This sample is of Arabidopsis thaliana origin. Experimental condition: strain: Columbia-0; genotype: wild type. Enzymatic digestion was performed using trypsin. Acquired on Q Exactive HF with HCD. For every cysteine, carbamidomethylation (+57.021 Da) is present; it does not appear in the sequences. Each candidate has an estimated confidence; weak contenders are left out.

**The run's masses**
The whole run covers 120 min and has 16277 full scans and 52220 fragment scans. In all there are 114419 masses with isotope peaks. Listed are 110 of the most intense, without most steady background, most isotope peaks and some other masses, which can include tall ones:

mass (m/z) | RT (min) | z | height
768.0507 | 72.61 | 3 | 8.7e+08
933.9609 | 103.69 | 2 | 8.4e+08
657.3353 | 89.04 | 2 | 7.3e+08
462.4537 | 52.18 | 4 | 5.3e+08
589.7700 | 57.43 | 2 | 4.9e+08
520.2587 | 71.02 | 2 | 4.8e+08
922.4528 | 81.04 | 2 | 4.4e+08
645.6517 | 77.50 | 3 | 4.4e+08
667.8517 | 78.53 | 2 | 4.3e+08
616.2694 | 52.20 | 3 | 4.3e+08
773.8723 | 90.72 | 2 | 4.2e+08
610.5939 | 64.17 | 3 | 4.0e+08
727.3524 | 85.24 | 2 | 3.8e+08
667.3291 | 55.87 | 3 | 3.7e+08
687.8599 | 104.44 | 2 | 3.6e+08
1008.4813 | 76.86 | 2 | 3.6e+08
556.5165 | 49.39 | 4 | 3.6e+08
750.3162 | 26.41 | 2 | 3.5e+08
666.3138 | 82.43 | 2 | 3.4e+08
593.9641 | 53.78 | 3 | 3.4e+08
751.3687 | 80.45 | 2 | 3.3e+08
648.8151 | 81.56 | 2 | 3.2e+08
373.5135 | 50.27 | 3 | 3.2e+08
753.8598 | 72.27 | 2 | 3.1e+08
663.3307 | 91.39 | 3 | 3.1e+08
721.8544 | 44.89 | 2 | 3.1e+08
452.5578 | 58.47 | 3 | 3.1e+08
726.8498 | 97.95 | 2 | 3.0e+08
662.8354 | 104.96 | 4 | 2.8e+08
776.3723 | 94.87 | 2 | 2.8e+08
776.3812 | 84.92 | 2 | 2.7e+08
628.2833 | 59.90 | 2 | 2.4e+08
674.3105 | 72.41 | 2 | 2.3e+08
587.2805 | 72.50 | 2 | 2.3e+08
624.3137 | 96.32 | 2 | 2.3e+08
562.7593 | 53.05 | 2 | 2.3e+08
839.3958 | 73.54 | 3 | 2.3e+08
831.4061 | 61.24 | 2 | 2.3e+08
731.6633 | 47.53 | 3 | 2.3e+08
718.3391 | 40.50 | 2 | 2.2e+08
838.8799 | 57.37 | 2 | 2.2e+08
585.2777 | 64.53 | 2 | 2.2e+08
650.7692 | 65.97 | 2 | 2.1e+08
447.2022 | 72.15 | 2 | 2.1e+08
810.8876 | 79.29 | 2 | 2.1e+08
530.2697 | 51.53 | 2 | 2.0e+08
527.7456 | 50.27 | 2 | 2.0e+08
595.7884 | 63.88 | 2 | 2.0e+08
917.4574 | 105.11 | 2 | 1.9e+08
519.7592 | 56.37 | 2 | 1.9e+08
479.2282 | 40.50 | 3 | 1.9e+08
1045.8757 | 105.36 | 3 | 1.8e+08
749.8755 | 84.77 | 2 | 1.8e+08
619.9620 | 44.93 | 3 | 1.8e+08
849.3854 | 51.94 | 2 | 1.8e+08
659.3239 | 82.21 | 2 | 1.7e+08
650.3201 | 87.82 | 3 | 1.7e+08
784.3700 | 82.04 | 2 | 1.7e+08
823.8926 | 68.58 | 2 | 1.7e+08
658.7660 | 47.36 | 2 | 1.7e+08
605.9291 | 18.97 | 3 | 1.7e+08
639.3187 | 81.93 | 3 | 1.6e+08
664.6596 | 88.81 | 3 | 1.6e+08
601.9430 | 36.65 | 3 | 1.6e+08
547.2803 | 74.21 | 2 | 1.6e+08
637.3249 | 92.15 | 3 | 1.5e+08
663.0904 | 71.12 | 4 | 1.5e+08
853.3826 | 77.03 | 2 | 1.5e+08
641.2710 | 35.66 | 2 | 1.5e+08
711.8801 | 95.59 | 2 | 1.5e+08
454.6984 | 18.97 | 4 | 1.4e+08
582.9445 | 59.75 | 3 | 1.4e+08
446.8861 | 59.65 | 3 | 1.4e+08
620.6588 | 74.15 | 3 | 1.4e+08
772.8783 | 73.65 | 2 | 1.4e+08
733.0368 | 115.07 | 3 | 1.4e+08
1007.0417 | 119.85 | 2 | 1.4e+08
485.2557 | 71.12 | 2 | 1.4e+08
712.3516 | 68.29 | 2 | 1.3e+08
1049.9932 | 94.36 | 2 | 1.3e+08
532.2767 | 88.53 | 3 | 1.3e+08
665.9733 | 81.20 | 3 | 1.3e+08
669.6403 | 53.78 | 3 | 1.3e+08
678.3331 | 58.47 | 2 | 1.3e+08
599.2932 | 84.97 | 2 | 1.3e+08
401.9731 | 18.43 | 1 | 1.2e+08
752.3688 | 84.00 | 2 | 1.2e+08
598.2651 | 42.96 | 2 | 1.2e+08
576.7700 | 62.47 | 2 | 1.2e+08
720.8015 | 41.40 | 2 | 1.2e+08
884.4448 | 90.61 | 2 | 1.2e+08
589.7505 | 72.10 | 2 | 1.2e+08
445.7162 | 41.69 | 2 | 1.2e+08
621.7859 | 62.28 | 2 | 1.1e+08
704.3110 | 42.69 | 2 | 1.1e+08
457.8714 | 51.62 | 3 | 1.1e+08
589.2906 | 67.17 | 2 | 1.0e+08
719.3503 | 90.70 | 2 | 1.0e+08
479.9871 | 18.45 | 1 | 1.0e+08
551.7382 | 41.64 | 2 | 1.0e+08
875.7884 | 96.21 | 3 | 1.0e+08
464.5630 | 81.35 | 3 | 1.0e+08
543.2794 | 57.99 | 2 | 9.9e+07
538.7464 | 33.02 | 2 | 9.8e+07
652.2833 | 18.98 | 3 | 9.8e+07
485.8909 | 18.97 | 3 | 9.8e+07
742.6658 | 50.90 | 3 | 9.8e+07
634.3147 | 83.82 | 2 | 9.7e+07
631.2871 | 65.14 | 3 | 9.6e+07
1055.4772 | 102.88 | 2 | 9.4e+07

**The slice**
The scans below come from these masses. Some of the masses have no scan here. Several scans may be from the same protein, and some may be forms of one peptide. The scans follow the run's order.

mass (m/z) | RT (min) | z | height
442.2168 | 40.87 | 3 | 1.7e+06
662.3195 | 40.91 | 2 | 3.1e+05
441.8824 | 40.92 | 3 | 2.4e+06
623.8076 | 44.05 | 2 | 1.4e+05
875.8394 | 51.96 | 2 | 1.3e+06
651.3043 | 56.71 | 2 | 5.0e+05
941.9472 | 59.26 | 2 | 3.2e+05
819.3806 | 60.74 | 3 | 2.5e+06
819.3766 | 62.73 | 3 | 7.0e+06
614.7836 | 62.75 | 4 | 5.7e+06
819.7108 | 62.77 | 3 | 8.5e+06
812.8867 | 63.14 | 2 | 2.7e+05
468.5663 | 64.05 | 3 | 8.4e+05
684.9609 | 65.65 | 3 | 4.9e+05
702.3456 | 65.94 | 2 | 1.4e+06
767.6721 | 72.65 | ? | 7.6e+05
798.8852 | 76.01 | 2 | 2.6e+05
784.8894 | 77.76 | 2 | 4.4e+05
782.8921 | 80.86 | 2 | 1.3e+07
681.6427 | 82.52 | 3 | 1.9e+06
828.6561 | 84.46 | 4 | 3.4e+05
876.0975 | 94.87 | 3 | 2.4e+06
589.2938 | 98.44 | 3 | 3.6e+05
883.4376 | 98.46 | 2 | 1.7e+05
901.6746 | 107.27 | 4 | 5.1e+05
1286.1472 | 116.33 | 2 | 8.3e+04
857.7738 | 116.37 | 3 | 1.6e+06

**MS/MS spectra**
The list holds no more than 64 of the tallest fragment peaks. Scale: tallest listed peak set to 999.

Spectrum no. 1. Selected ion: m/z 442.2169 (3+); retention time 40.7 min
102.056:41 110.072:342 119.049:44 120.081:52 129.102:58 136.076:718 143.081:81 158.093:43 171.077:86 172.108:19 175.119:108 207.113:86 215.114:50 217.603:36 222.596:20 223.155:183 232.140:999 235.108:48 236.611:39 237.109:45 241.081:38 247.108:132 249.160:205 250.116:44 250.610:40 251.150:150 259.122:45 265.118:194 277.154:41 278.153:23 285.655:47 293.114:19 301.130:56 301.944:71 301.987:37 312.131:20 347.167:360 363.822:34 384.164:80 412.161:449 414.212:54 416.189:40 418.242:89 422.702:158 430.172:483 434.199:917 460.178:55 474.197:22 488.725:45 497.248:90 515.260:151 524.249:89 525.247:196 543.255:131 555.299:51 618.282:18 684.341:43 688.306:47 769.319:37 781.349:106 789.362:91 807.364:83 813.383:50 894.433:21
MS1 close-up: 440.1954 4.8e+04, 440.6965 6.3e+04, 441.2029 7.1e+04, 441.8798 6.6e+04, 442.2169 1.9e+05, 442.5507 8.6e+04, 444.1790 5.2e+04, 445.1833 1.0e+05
Marked peaks: y1 at 175.119, y4 at 418.242, y5 at 555.299, y5^2+ at 278.153, y6 at 684.341, y7 at 813.383, y8^2+ at 488.725, y9^2+ at 524.249, b2 at 277.154, y1-NH3 at 158.093, y3-H2O^2+ at 172.108, a2 at 249.160, immonium E at 102.056, immonium H at 110.072, immonium Y at 136.076
Top hit: YLAYEEHGVSR isolated at M+1, probability 95%

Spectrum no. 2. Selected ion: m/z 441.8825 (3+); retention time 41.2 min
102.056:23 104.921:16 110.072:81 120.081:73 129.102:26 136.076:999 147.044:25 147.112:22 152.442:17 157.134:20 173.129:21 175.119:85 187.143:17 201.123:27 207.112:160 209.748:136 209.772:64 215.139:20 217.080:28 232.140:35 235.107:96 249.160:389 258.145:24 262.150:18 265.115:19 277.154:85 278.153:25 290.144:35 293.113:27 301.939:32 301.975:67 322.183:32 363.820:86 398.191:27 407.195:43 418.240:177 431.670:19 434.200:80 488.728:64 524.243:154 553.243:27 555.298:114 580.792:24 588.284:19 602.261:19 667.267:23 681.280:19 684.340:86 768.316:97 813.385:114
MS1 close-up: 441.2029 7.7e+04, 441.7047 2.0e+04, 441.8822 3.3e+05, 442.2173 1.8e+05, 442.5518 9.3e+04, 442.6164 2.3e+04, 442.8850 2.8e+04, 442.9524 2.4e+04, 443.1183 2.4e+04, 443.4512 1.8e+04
Marked peaks: y1 at 175.119, y2 at 262.150, y4 at 418.240, y5 at 555.298, y5^2+ at 278.153, y6 at 684.340, y7 at 813.385, y7^2+ at 407.195, y8^2+ at 488.728, y9^2+ at 524.243, y10^2+ at 580.792, b2 at 277.154, y7-H2O^2+ at 398.191, a2 at 249.160, int AY-CO at 207.112, int AY at 235.107, int YE-CO at 265.115, int YE at 293.113, immonium E at 102.056, immonium H at 110.072, immonium Y at 136.076
Top hit: YLAYEEHGVSR, probability 99%

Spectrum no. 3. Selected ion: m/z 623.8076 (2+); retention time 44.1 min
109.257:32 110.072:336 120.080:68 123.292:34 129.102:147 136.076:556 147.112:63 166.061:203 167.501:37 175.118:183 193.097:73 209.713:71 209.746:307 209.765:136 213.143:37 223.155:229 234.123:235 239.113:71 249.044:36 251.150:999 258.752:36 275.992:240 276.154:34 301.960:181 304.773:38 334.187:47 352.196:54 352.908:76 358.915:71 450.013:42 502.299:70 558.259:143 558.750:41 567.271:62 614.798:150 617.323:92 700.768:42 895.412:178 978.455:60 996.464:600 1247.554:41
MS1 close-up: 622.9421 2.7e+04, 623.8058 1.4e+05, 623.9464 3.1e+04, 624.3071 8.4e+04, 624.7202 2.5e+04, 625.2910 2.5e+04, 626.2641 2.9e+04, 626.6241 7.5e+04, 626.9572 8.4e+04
Marked peaks: y1 at 175.118, y4 at 502.299, y5 at 617.323, y7 at 895.412, y8 at 996.464, y9^2+ at 567.271, b2 at 251.150, b3 at 352.196, y8-H2O at 978.455, y9-H2O^2+ at 558.259, y9-NH3^2+ at 558.750, b3-H2O at 334.187, a2 at 223.155, prec-H2O^2+ at 614.798, int HT at 239.113, immonium H at 110.072, immonium Y at 136.076
Top hit: LHTYDDVVER, probability 99%

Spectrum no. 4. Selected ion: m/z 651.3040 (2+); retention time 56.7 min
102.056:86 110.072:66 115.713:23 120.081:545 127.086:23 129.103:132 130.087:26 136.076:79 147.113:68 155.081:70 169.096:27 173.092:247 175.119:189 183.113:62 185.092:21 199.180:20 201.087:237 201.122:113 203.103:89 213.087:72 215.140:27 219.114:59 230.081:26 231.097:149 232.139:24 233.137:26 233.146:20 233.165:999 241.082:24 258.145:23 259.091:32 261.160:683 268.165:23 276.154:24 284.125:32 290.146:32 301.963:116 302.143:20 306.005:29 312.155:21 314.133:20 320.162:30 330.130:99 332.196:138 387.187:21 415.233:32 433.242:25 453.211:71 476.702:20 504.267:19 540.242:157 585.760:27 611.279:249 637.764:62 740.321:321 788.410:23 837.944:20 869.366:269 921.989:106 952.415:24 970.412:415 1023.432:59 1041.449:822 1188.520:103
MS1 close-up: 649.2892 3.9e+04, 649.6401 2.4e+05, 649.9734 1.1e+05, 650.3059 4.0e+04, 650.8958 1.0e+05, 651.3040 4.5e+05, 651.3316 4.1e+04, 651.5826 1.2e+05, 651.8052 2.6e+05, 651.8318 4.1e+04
Marked peaks: y1 at 175.119, y2 at 290.146, y3 at 453.211, y4 at 540.242, y5 at 611.279, y6 at 740.321, y7 at 869.366, y8 at 970.412, y9 at 1041.449, y10 at 1188.520, b2 at 261.160, b3 at 332.196, b4 at 433.242, y8-H2O^2+ at 476.702, y9-H2O at 1023.432, y10-H2O^2+ at 585.760, b4-H2O at 415.233, a2 at 233.165, int AT-H2O at 155.081, int AT at 173.092, int EA at 201.087, int TE-CO at 203.103, int TE-H2O at 213.087, int FA at 219.114, int TE at 231.097, int EE-H2O at 241.082, int EE at 259.091, int FAT at 320.162, int EEA at 330.130, immonium E at 102.056, immonium F at 120.081, immonium Y at 136.076
Top hit: LFATEEASYDR, probability 99%

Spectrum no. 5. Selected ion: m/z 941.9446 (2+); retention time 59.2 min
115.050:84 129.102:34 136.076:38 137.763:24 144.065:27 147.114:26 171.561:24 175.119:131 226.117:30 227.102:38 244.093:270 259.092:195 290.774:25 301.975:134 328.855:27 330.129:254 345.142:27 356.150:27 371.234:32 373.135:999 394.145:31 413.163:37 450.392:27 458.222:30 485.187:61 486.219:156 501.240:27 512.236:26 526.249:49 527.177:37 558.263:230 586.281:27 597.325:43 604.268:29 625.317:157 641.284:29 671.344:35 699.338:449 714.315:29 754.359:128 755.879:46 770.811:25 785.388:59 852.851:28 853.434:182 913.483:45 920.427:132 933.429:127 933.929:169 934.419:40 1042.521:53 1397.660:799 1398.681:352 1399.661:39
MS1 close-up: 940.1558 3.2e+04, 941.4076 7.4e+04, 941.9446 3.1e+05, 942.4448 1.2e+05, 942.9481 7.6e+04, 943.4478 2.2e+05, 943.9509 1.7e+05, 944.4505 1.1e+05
Marked peaks: y1 at 175.119, y4 at 501.240, y5 at 558.263, y6 at 671.344, y7 at 785.388, y8 at 913.483, y9 at 1042.521, y10^2+ at 586.281, y12 at 1397.660, y12^2+ at 699.338, y13^2+ at 755.879, b1 at 115.050, b2 at 244.093, b3 at 373.135, b4 at 486.219, a3 at 345.142, a4 at 458.222, prec-NH3^2+ at 933.429, int PE at 227.102, int EE at 259.092, int PEEE at 485.187, prec-NH3^2+ 13C at 933.929
Top hit: [Carbamyl]-AEEIPEEEKNIGPNDR, probability 90%

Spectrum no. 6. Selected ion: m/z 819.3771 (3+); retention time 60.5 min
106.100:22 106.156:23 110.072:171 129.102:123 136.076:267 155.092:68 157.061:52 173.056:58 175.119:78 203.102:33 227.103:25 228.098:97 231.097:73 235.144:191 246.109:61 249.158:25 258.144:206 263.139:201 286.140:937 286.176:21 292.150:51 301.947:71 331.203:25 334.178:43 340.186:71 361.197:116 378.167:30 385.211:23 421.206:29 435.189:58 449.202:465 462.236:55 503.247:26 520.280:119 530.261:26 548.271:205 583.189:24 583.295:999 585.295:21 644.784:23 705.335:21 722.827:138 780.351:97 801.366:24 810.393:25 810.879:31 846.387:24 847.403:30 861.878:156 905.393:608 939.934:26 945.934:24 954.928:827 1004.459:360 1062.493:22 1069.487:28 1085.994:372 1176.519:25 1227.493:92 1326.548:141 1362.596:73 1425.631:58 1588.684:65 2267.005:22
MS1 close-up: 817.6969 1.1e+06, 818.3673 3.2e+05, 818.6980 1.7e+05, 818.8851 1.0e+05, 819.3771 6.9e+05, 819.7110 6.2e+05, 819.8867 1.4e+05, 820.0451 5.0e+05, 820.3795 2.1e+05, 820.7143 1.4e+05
Marked peaks: y1 at 175.119, y5 at 583.295, y5^2+ at 292.150, y12^2+ at 644.784, y13^2+ at 722.827, y14^2+ at 780.351, y15^2+ at 861.878, y16^2+ at 905.393, y17^2+ at 954.928, y18^2+ at 1004.459, y19^2+ at 1085.994, b2 at 173.056, b3 at 286.140, b4 at 449.202, b5 at 548.271, b5-H2O at 530.261, a3 at 258.144, a4 at 421.206, a5 at 520.280, int YV-CO at 235.144, int YV at 263.139, int VVS at 286.176, int GIY at 334.178, immonium H at 110.072, immonium Y at 136.076
Top hit: N[Deamidated]GIYVVSYDRPGYGESDPHSSR, probability 98%

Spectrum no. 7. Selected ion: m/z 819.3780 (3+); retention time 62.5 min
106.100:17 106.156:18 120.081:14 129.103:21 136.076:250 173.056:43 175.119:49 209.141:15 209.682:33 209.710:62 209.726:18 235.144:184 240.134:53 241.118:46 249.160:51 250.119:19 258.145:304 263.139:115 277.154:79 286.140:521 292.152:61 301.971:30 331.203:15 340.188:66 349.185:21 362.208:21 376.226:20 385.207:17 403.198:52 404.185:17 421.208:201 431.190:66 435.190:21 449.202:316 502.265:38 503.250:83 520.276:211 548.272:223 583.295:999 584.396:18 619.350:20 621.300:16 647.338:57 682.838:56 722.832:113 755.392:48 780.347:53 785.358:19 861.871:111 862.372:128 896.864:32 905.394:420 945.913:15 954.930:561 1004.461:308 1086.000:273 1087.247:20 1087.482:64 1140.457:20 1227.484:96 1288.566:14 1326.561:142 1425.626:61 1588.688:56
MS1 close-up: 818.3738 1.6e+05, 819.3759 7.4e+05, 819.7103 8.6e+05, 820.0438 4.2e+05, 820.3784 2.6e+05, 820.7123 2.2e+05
Same precursor as scan 6, but 2 min later. The peaks in common include scan 6's y5^2+, y13^2+, y14^2+, y15^2+, y16^2+, y17^2+, y18^2+ and y19^2+.
Marked peaks: y1 at 175.119, y3 at 349.185, y5 at 583.295, y5^2+ at 292.152, y7 at 785.358, y12 at 1288.566, y13^2+ at 722.832, y14^2+ at 780.347, y15^2+ at 861.871, y16^2+ at 905.394, y17^2+ at 954.930, y18^2+ at 1004.461, y19^2+ at 1086.000, b2 at 173.056, b3 at 286.140, b4 at 449.202, b5 at 548.272, b6 at 647.338, y17-H2O^2+ at 945.913, b4-H2O at 431.190, a3 at 258.145, a4 at 421.208, a5 at 520.276, a6 at 619.350, int YV-CO at 235.144, int IY-CO at 249.160, int YV at 263.139, int IY at 277.154, int YVV at 362.208, int IYV at 376.226, immonium Y at 136.076, y15^2+ 13C at 862.372
Top hit: N[Deamidated]GIYVVSYDRPGYGESDPHSSR, probability 98%

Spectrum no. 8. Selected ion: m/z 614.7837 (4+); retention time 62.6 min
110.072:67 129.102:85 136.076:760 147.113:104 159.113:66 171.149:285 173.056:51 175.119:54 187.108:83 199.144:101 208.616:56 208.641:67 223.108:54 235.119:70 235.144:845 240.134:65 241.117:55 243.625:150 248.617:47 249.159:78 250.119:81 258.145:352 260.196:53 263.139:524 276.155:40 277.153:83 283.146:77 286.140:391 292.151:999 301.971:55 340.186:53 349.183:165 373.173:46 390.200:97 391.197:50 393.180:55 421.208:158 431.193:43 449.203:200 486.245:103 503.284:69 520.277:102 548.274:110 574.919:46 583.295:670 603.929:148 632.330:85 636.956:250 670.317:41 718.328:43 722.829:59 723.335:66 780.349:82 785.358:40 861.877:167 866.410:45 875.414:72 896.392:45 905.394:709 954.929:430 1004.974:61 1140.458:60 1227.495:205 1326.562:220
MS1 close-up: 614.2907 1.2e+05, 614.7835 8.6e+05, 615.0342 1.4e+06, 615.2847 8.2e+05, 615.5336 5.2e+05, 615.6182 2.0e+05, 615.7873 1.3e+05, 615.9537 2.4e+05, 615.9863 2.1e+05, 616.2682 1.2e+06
The same neutral mass as scan 6, at another charge, but 2 min later. The peaks in common include scan 6's y1, y5, y5^2+, y13^2+, y14^2+, y15^2+, y16^2+ and y17^2+.
Marked peaks: y1 at 175.119, y3 at 349.183, y4 at 486.245, y4^2+ at 243.625, y5 at 583.295, y5^2+ at 292.151, y7 at 785.358, y7^2+ at 393.180, y13^2+ at 722.829, y14^2+ at 780.349, y15^2+ at 861.877, y15^3+ at 574.919, y16^2+ at 905.394, y16^3+ at 603.929, y17^2+ at 954.929, y17^3+ at 636.956, b2 at 173.056, b3 at 286.140, b4 at 449.203, b5 at 548.274, y5-H2O^2+ at 283.146, y8-H2O at 896.392, b4-H2O at 431.193, a3 at 258.145, a4 at 421.208, a5 at 520.277, int VS-CO at 159.113, int VV-CO at 171.149, int VS at 187.108, int VV at 199.144, int PH at 235.119, int YV-CO at 235.144, int IY-CO at 249.159, int YV at 263.139, int IY at 277.153, immonium H at 110.072, immonium Y at 136.076, y13^2+ 13C at 723.335
Top hit: N[Deamidated]GIYVVSYDRPGYGESDPHSSR, probability 98%

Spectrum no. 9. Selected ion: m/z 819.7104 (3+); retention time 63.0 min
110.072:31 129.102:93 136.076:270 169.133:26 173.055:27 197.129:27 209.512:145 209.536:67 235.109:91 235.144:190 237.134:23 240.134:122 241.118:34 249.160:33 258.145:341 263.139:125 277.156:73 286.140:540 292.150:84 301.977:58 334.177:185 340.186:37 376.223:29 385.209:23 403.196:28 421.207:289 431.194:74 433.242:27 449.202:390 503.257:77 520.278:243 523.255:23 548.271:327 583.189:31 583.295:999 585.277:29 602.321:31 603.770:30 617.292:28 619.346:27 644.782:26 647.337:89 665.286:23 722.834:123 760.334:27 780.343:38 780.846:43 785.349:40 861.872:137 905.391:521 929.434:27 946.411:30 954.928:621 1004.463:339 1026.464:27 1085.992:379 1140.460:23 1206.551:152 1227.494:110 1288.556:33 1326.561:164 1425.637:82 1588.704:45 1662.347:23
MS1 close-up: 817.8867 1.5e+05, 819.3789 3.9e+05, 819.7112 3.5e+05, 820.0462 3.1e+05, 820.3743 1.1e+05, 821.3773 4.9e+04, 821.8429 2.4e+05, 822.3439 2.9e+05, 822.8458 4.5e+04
Marked peaks: y5 at 583.295, y5^2+ at 292.150, y7 at 785.349, y12 at 1288.556, y12^2+ at 644.782, y13^2+ at 722.834, y14^2+ at 780.343, y15^2+ at 861.872, y16^2+ at 905.391, y17^2+ at 954.928, y18^2+ at 1004.463, y19^2+ at 1085.992, b2 at 173.055, b3 at 286.140, b4 at 449.202, b5 at 548.271, b6 at 647.337, y4-NH3^2+ at 235.109, y17-NH3^2+ at 946.411, b4-H2O at 431.194, a3 at 258.145, a4 at 421.207, a5 at 520.278, a6 at 619.346, int YV-CO at 235.144, int IY-CO at 249.160, int YV at 263.139, int IY at 277.156, int GIY at 334.177, int IYV at 376.223, int GIYV at 433.242, immonium H at 110.072, immonium Y at 136.076, y14^2+ 13C at 780.846
Top hit: N[Deamidated]GIYVVSYDRPGYGESDPHSSR isolated at M+1, probability 90%

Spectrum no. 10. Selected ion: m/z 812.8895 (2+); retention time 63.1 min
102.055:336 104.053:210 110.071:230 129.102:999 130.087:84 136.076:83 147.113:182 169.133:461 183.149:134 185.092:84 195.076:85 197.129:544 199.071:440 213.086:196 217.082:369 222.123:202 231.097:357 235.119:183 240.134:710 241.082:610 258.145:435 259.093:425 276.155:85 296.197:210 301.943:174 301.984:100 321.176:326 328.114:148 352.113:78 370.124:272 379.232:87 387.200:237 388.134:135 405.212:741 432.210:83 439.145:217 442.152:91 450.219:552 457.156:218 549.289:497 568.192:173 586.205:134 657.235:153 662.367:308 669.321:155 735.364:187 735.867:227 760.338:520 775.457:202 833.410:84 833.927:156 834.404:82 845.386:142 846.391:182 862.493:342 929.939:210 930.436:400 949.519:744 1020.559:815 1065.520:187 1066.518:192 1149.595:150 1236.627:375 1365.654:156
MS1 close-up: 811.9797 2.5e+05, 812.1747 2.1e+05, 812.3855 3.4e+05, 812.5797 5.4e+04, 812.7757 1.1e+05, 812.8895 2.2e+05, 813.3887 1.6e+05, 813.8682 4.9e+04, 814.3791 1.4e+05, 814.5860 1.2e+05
Marked peaks: y1 at 147.113, y3 at 321.176, y4 at 450.219, y5 at 549.289, y6 at 662.367, y7 at 775.457, y8 at 862.493, y9 at 949.519, y10 at 1020.559, y11 at 1149.595, y12 at 1236.627, y13 at 1365.654, b2 at 259.093, b3 at 388.134, y1-H2O at 129.102, y1-NH3 at 130.087, y4-H2O at 432.210, y7-H2O^2+ at 379.232, b2-H2O at 241.082, b3-H2O at 370.124, b4-H2O at 457.156, b5-H2O at 586.205, b6-H2O at 657.235, a1 at 102.055, a2 at 231.097, int ES-H2O at 199.071, int ES at 217.082
Top hit: EEESEASSLLVESSK isolated at M+1, probability 99%

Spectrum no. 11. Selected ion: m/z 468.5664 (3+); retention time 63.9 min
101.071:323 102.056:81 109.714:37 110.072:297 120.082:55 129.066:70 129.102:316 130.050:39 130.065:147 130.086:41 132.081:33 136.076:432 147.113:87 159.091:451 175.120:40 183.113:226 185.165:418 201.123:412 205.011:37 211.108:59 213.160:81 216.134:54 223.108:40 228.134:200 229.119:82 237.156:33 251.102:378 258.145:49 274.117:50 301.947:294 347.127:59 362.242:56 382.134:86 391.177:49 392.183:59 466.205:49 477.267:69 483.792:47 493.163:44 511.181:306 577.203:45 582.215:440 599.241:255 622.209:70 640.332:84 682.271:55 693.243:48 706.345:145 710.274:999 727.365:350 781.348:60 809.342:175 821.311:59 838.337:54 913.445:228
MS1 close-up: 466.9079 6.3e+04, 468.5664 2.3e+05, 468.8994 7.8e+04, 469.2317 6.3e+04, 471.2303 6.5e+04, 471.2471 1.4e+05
Marked peaks: y1 at 147.113, y3 at 362.242, y4 at 477.267, y5 at 640.332, y6 at 727.365, y7 at 913.445, b2 at 213.160, y1-H2O at 129.102, y1-NH3 at 130.086, a2 at 185.165, int LDY at 392.183, immonium Y at 136.076, immonium W at 159.091
Top hit: VLDYWSYDSKK, probability 99%

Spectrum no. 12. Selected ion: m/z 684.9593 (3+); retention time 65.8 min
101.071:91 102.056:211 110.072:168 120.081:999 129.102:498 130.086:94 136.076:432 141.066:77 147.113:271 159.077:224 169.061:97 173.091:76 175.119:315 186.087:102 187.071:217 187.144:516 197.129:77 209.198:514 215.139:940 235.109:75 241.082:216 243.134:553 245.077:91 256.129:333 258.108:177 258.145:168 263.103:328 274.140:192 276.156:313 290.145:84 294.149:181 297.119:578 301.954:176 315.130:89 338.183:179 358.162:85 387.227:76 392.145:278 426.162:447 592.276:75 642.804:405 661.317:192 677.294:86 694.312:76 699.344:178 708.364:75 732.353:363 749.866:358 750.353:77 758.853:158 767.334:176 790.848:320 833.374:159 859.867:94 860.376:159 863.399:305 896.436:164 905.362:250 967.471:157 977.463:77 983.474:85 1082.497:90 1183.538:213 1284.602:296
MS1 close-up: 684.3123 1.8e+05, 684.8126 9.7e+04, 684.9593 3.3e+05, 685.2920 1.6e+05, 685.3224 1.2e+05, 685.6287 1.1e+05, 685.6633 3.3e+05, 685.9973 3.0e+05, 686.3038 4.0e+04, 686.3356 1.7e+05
Marked peaks: y1 at 175.119, y2 at 290.145, y8 at 905.362, y17^2+ at 859.867, b2 at 187.071, b16^2+ at 767.334, b2-H2O at 169.061, a2 at 159.077, immonium E at 102.056, immonium H at 110.072, immonium F at 120.081, y17^2+ 13C at 860.376
Top hit: GEFGGAFSIGSHPSDSNDDR isolated at M+1, probability 75%

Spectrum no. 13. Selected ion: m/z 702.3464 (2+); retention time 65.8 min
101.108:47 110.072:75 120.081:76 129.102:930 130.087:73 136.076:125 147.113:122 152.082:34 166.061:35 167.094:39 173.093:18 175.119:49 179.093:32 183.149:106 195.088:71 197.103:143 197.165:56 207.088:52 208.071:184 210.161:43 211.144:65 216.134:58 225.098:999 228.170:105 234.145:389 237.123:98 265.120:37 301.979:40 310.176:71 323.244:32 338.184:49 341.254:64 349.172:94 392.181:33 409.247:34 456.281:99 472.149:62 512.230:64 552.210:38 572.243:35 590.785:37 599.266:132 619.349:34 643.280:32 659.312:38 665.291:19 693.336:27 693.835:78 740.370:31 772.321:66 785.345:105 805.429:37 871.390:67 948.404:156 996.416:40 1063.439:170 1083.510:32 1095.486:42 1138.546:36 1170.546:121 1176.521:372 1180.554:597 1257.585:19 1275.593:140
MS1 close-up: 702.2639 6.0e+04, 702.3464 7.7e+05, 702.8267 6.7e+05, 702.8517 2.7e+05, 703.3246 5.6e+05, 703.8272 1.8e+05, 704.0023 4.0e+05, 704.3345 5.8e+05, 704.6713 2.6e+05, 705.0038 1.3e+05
Marked peaks: y1 at 147.113, y2 at 234.145, y3 at 349.172, y4 at 512.230, y5 at 599.266, y6 at 785.345, y7 at 948.404, y8 at 1063.439, y9 at 1176.521, y10 at 1275.593, b2 at 228.170, b3 at 341.254, b4 at 456.281, b5 at 619.349, b5^2+ at 310.176, b6 at 805.429, b9 at 1170.546, b10 at 1257.585, y1-H2O at 129.102, y1-NH3 at 130.087, y2-H2O at 216.134, b2-H2O at 210.161, b2-NH3 at 211.144, b3-H2O at 323.244, a1 at 101.108, prec-H2O^2+ at 693.336, prec-NH3^2+ at 693.835, int LDY at 392.181, int DYWS at 552.210, immonium Y at 136.076
Top hit: KVLDYWSYDSK, probability 99%

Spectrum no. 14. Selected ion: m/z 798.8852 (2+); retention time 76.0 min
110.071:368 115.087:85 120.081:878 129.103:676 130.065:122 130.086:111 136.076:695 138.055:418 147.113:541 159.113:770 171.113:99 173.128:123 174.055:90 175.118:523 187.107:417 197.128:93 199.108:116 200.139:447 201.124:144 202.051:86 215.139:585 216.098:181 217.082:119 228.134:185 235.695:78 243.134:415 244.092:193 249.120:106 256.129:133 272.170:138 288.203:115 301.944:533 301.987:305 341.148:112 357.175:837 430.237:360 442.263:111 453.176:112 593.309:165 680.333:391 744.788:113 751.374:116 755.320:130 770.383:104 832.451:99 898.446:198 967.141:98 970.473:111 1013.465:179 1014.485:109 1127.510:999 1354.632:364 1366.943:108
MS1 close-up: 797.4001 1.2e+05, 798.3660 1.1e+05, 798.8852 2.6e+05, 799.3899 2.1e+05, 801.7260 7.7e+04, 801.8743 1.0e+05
Marked peaks: y1 at 175.118, y2 at 288.203, y5 at 770.383, y6 at 898.446, y7 at 1013.465, y8 at 1127.510, y10 at 1354.632, b2 at 243.134, b3 at 357.175, a2 at 215.139, immonium Y at 136.076
Top hit: IENINDQYW[Dioxidation]TLR, probability 85%

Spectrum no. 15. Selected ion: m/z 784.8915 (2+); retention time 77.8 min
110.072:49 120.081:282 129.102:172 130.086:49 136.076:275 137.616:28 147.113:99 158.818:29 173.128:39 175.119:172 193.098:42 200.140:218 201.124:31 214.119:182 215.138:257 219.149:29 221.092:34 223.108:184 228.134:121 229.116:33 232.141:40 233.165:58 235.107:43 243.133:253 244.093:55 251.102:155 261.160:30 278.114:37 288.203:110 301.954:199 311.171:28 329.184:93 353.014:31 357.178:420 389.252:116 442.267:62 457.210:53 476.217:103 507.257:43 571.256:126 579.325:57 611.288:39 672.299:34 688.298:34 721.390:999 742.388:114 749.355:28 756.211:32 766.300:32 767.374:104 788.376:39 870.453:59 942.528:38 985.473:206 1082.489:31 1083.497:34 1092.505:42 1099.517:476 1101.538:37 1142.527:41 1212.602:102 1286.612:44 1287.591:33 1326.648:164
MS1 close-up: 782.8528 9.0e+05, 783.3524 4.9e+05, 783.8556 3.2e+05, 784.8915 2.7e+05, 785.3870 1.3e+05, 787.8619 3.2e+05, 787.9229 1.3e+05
Compared with scan 14, the neutral mass is about 27.99 Da lighter. The peaks in common include scan 14's b2, b3, y1 and y2. Shifted by that mass: that scan's y5 to 742.388, y6 to 870.453, y7 to 985.473, y8 to 1099.517, y10 to 1326.648.
Marked peaks: y1 at 175.119, y2 at 288.203, y3 at 389.252, y4 at 579.325, y5 at 742.388, y6 at 870.453, y7 at 985.473, y8 at 1099.517, y9 at 1212.602, y10 at 1326.648, b2 at 243.133, b3 at 357.178, y8-NH3 at 1082.489, a2 at 215.138, a3 at 329.184, int NI-CO at 200.140, int NI at 228.134, int EN at 244.093, immonium Y at 136.076, y8-NH3 13C at 1083.497
Top hit: IENINDQYW[Trp->Kynurenin]TLR, probability 90%

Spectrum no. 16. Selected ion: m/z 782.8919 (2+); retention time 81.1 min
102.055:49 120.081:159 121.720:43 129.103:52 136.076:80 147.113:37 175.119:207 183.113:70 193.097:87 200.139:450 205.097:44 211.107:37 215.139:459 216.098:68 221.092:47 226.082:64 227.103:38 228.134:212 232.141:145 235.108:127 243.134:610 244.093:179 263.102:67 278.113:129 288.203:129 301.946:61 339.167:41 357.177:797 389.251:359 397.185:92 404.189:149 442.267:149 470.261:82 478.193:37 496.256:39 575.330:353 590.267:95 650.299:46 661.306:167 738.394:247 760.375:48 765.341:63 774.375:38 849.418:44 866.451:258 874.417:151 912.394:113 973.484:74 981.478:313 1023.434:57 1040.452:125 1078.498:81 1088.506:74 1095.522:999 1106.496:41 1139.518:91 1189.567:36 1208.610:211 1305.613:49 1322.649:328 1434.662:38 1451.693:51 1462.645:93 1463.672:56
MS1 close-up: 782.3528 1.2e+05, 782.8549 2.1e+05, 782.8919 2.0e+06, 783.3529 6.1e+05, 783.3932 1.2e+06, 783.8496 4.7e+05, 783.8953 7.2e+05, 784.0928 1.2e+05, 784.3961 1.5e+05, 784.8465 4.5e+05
Relative to scan 15, the neutral mass is about 4.00 Da lighter. Shared peaks include scan 15's b2, b3, y1, y2 and y3. Moved by the same mass: scan 15's y4 to 575.330, y5 to 738.394, y6 to 866.451, y7 to 981.478, y8 to 1095.522.
Marked peaks: y1 at 175.119, y2 at 288.203, y3 at 389.251, y4 at 575.330, y5 at 738.394, y6 at 866.451, y7 at 981.478, y8 at 1095.522, y9 at 1208.610, y10 at 1322.649, y11 at 1451.693, b2 at 243.134, b3 at 357.177, b4 at 470.261, y6-NH3 at 849.418, y8-NH3 at 1078.498, y10-NH3 at 1305.613, y11-NH3 at 1434.662, b3-H2O at 339.167, a2 at 215.139, a4 at 442.267, prec-NH3^2+ at 774.375, int NI-CO at 200.139, int EN-CO at 216.098, int EN-H2O at 226.082, int NI at 228.134, int EN at 244.093, immonium E at 102.055, immonium Y at 136.076
Top hit: IENINDQYWTLR, probability 99%

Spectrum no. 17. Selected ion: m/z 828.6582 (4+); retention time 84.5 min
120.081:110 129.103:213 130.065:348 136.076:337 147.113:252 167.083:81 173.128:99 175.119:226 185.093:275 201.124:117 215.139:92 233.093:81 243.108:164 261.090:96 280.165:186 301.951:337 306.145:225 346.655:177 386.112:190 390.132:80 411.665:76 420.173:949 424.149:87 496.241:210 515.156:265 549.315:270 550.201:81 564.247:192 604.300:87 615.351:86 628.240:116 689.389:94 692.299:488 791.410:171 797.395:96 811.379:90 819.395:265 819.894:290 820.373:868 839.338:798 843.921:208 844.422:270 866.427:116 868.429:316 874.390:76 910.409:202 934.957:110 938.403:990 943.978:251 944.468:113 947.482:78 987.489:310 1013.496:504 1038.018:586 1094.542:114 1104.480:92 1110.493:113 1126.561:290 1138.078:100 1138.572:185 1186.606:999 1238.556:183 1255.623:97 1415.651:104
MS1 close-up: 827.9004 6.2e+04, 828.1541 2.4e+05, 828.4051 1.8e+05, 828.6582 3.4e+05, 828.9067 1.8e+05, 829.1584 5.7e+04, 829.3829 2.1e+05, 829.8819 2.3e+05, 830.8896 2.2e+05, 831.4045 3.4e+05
Marked peaks: y1 at 175.119, y6 at 689.389, y8 at 947.482, y14^2+ at 843.921, y16^2+ at 943.978, y17^2+ at 987.489, y18^2+ at 1038.018, y20^2+ at 1138.078, y21^2+ at 1186.606, y21^3+ at 791.410, b4 at 564.247, b5 at 692.299, b5^2+ at 346.655, b6 at 839.338, b6^2+ at 420.173, b7 at 938.403, b9-H2O at 1104.480, a7 at 910.409, int PS-H2O at 167.083, int SI-CO at 173.128, int PS at 185.093, int SI at 201.124, int IT at 215.139, immonium Y at 136.076, y14^2+ 13C at 844.422, y20^2+ 13C at 1138.572
Top hit: RYEDQM[Oxidation]VPSITSSLIRPEEDEESSLNLR isolated at M+2, probability 90%

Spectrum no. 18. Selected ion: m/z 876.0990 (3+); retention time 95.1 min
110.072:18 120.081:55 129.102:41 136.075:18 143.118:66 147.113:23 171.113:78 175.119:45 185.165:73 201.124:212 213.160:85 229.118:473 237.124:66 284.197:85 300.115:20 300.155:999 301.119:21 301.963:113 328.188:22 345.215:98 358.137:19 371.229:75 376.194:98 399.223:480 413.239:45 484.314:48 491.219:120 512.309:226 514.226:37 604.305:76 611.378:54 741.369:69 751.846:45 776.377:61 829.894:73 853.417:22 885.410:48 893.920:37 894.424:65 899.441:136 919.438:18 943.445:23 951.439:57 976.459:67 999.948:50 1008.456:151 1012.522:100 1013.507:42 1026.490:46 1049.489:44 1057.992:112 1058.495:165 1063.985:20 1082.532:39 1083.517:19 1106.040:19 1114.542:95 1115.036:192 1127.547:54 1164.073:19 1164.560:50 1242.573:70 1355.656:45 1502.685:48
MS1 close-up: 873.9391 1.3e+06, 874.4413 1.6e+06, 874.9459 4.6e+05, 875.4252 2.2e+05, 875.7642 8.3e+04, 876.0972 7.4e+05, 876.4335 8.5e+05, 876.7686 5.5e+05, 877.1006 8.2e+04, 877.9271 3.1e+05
Marked peaks: y1 at 175.119, y3 at 376.194, y4 at 491.219, y5 at 604.305, y6 at 741.369, y8 at 899.441, y9 at 1012.522, y10 at 1127.547, y11 at 1242.573, y12 at 1355.656, y13 at 1502.685, y13^2+ at 751.846, y15^2+ at 829.894, y16^2+ at 893.920, y17^2+ at 951.439, y18^2+ at 1008.456, y19^2+ at 1057.992, y20^2+ at 1114.542, y21^2+ at 1164.073, y21^3+ at 776.377, b2 at 229.118, b3 at 300.155, b4 at 399.223, b5 at 512.309, b6 at 611.378, y16-NH3^2+ at 885.410, y17-CH4SO^2+ at 919.438, y18-CH4SO^2+ at 976.459, y18-NH3^2+ at 999.948, y19-NH3^2+ at 1049.489, y20-CH4SO^2+ at 1082.532, a2 at 201.124, a4 at 371.229, a5 at 484.314, int AV-CO at 143.118, int AV at 171.113, int VL-CO at 185.165, int VL at 213.160, int LAV at 284.197, int NDQ at 358.137, immonium H at 110.072, y16^2+ 13C at 894.424, y19^2+ 13C at 1058.495, y20^2+ 13C at 1115.036
Top hit: DLAVLVNDQGVM[Oxidation]IDDIGTHIDNSR, probability 99%

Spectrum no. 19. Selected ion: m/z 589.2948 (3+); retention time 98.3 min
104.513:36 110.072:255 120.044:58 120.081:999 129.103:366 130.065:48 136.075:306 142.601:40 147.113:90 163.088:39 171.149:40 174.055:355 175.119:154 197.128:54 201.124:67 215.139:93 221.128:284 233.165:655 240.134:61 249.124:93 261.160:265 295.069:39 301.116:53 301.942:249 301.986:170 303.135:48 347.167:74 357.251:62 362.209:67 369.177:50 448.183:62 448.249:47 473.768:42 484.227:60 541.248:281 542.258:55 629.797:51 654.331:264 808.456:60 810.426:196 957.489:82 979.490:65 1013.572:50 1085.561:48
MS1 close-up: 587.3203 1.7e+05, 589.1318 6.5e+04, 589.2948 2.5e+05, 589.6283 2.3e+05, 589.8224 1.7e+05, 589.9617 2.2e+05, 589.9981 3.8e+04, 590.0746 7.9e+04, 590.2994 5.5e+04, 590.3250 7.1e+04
Marked peaks: y1 at 175.119, y3 at 347.167, y4 at 484.227, y5 at 541.248, y6 at 654.331, y8 at 810.426, y9 at 957.489, b2 at 261.160, b3 at 362.209, a2 at 233.165, int FT-CO at 221.128, int FT at 249.124, int GDGA at 301.116, immonium H at 110.072, immonium F at 120.081
Top hit: LFTFGDGAFGVLGHGDR, probability 99%

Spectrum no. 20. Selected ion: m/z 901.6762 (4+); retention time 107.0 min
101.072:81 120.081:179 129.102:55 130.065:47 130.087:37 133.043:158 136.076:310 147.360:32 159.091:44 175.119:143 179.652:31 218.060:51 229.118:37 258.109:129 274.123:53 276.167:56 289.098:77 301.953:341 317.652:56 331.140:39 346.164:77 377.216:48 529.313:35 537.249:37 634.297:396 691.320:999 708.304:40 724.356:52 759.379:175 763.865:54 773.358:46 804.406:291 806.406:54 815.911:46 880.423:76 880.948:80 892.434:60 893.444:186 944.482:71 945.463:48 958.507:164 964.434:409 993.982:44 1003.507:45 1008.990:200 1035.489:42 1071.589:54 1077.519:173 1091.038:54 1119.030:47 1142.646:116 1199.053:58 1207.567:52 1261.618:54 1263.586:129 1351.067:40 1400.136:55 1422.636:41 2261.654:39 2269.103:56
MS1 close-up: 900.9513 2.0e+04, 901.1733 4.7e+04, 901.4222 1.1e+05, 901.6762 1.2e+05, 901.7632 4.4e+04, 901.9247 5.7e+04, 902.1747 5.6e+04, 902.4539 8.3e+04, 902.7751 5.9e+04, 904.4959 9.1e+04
Marked peaks: y1 at 175.119, y2 at 276.167, y3 at 377.216, y4 at 537.249, y5 at 634.297, y5^2+ at 317.652, y6 at 691.320, y6^2+ at 346.164, y7 at 804.406, y8 at 964.434, y9 at 1077.519, y12 at 1422.636, b11 at 1261.618, b14^2+ at 759.379, b15^2+ at 815.911, b17^2+ at 944.482, b18^2+ at 1008.990, b20^2+ at 1119.030, b21^2+ at 1199.053, int GC at 218.060, int EQ at 258.109, int LC at 274.123, int CQ at 289.098, immonium Q at 101.072, immonium C(cam) at 133.043, immonium Y at 136.076, immonium W at 159.091
Top hit: DTLWHSSAHILGQALEQEYGCQLCIGPCTTR isolated at M+2, probability 98%

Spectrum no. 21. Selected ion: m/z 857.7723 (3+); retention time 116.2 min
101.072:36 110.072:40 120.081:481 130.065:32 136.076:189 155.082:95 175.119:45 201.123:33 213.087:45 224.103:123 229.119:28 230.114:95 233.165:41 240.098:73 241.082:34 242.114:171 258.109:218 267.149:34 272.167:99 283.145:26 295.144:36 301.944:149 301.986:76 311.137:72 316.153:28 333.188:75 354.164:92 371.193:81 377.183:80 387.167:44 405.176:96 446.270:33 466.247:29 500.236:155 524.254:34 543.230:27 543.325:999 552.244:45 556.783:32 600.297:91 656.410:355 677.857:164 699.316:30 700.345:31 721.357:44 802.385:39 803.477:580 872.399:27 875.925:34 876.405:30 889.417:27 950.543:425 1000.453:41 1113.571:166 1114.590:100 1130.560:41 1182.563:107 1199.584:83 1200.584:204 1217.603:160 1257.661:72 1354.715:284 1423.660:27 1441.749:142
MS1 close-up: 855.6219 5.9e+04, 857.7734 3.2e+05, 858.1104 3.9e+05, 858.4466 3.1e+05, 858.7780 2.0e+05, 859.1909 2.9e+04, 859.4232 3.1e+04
Marked peaks: y1 at 175.119, y3 at 333.188, y4 at 446.270, y5 at 543.325, y5^2+ at 272.167, y6 at 656.410, y7 at 803.477, y8 at 950.543, y11 at 1257.661, y12 at 1354.715, y12^2+ at 677.857, y13 at 1441.749, b2 at 258.109, b3 at 371.193, b7 at 889.417, b9 at 1130.560, b10 at 1217.603, b2-H2O at 240.098, b2-NH3 at 241.082, b3-NH3 at 354.164, b7-NH3 at 872.399, b8-NH3 at 1000.453, b8-H2O^2+ at 500.236, b9-H2O^2+ at 556.783, b10-H2O at 1199.584, b10-NH3 at 1200.584, b10-H2O^2+ at 600.297, b14-H2O^2+ at 802.385, b15-H2O^2+ at 875.925, b15-NH3^2+ at 876.405, a1 at 101.072, a2 at 230.114, int PG at 155.082, int LS at 201.123, int SPG-H2O at 224.103, int SPG at 242.114, int FF-CO at 267.149, int YF-CO at 283.145, int FF at 295.144, int YF at 311.137, int PGSY at 405.176, int PGSYF at 552.244, int PGSYFF at 699.316, immonium H at 110.072, immonium F at 120.081, immonium Y at 136.076
Top hit: QELFFSHQLSPGSYFFLPLGTR, probability 98%

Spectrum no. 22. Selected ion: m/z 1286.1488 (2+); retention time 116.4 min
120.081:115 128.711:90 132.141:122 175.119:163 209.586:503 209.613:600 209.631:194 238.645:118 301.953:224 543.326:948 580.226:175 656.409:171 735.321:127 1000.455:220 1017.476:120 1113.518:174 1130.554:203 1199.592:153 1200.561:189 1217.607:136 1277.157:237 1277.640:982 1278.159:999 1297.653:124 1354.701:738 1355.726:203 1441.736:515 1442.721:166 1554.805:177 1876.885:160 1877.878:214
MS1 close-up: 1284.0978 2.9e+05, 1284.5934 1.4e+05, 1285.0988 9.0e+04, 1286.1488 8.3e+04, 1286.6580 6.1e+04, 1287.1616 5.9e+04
Same neutral mass as scan 21, in a different charge state and at about the same time. The peaks in common include that scan's b9, b10, y1, y5, y6, y12 and y13.
Marked peaks: y1 at 175.119, y5 at 543.326, y6 at 656.409, y12 at 1354.701, y13 at 1441.736, y14 at 1554.805, b8 at 1017.476, b9 at 1130.554, b10 at 1217.607, b6-NH3 at 735.321, b8-NH3 at 1000.455, b9-NH3 at 1113.518, b10-H2O at 1199.592, b10-NH3 at 1200.561, prec-H2O^2+ at 1277.157, prec-NH3^2+ at 1277.640, immonium F at 120.081
Top hit: QELFFSHQLSPGSYFFLPLGTR, probability 90%

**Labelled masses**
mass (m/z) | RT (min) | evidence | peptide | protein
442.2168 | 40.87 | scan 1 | YLAYEEHGVSR isolated at M+1 | AB hydrolase-1 domain-containing protein (A0A5S9XKQ6)
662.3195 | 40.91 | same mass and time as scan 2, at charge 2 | YLAYEEHGVSR | AB hydrolase-1 domain-containing protein (A0A5S9XKQ6)
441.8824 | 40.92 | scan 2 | YLAYEEHGVSR | AB hydrolase-1 domain-containing protein (A0A5S9XKQ6)
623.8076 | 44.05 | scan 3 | LHTYDDVVER | UBP13
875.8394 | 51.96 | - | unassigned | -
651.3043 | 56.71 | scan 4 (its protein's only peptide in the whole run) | LFATEEASYDR | Quinoprotein amine dehydrogenase, beta chain-like RIC1-like guanyl-nucleotide exchange factor (F4K735) (rests on one peptide)
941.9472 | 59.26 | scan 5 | [Carbamyl]-AEEIPEEEKNIGPNDR | UBP13 (or a close relative)
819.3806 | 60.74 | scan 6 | N[Deamidated]GIYVVSYDRPGYGESDPHSSR | AB hydrolase-1 domain-containing protein (A0A5S9XKQ6)
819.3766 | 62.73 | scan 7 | N[Deamidated]GIYVVSYDRPGYGESDPHSSR | AB hydrolase-1 domain-containing protein (A0A5S9XKQ6)
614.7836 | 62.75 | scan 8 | N[Deamidated]GIYVVSYDRPGYGESDPHSSR | AB hydrolase-1 domain-containing protein (A0A5S9XKQ6)
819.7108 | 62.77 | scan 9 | N[Deamidated]GIYVVSYDRPGYGESDPHSSR isolated at M+1 | AB hydrolase-1 domain-containing protein (A0A5S9XKQ6)
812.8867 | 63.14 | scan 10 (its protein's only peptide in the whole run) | EEESEASSLLVESSK isolated at M+1 | GATA27 (rests on one peptide)
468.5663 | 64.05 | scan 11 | VLDYWSYDSKK | UBP13 (or a close relative)
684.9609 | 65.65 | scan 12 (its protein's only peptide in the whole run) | GEFGGAFSIGSHPSDSNDDR isolated at M+1 (uncertain) | Quinoprotein amine dehydrogenase, beta chain-like RIC1-like guanyl-nucleotide exchange factor (F4K735), if the peptide is right (rests on one peptide)
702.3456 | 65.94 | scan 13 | KVLDYWSYDSK | UBP13 (or a close relative)
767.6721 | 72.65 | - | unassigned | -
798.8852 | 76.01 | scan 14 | IENINDQYW[Dioxidation]TLR | UBP13 (or a close relative)
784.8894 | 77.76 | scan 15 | IENINDQYW[Trp->Kynurenin]TLR | UBP13 (or a close relative)
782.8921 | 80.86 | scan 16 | IENINDQYWTLR | UBP13 (or a close relative)
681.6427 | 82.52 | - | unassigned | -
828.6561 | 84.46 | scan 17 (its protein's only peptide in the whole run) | RYEDQM[Oxidation]VPSITSSLIRPEEDEESSLNLR isolated at M+2 | CRY1 (rests on one peptide)
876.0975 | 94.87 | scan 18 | DLAVLVNDQGVM[Oxidation]IDDIGTHIDNSR | SYP22
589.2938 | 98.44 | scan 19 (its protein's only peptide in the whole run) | LFTFGDGAFGVLGHGDR | ADP-ribosyl cyclase/cyclic ADP-ribose hydrolase (O23293) (rests on one peptide)
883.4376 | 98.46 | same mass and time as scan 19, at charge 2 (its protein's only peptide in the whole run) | LFTFGDGAFGVLGHGDR | ADP-ribosyl cyclase/cyclic ADP-ribose hydrolase (O23293) (rests on one peptide)
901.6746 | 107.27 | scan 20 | DTLWHSSAHILGQALEQEYGCQLCIGPCTTR isolated at M+2 | THRRS
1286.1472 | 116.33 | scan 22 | QELFFSHQLSPGSYFFLPLGTR | THRRS
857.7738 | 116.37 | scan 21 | QELFFSHQLSPGSYFFLPLGTR | THRRS

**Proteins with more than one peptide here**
- Scans 1, 2, 6, 7, 8 and 9: 2 peptides of AB hydrolase-1 domain-containing protein (C24_LOCUS15680, A0A5S9XKQ6). These scans cover residues 62-72 and 106-127 of its 359 residues.
- Scans 3, 5, 11, 13, 14, 15 and 16: 5 peptides of Ubiquitin C-terminal hydrolase 13 (UBP13, Q84WU2). These scans cover residues 182-193, 823-832 and 967-994 of its 1115 residues. 4 of the peptides could also come from a close relative.
- Scans 20, 21 and 22: 2 peptides of Threonine--tRNA ligase, mitochondrial 1 (THRRS, O04630). These scans cover residues 143-173 and 324-345 of its 709 residues.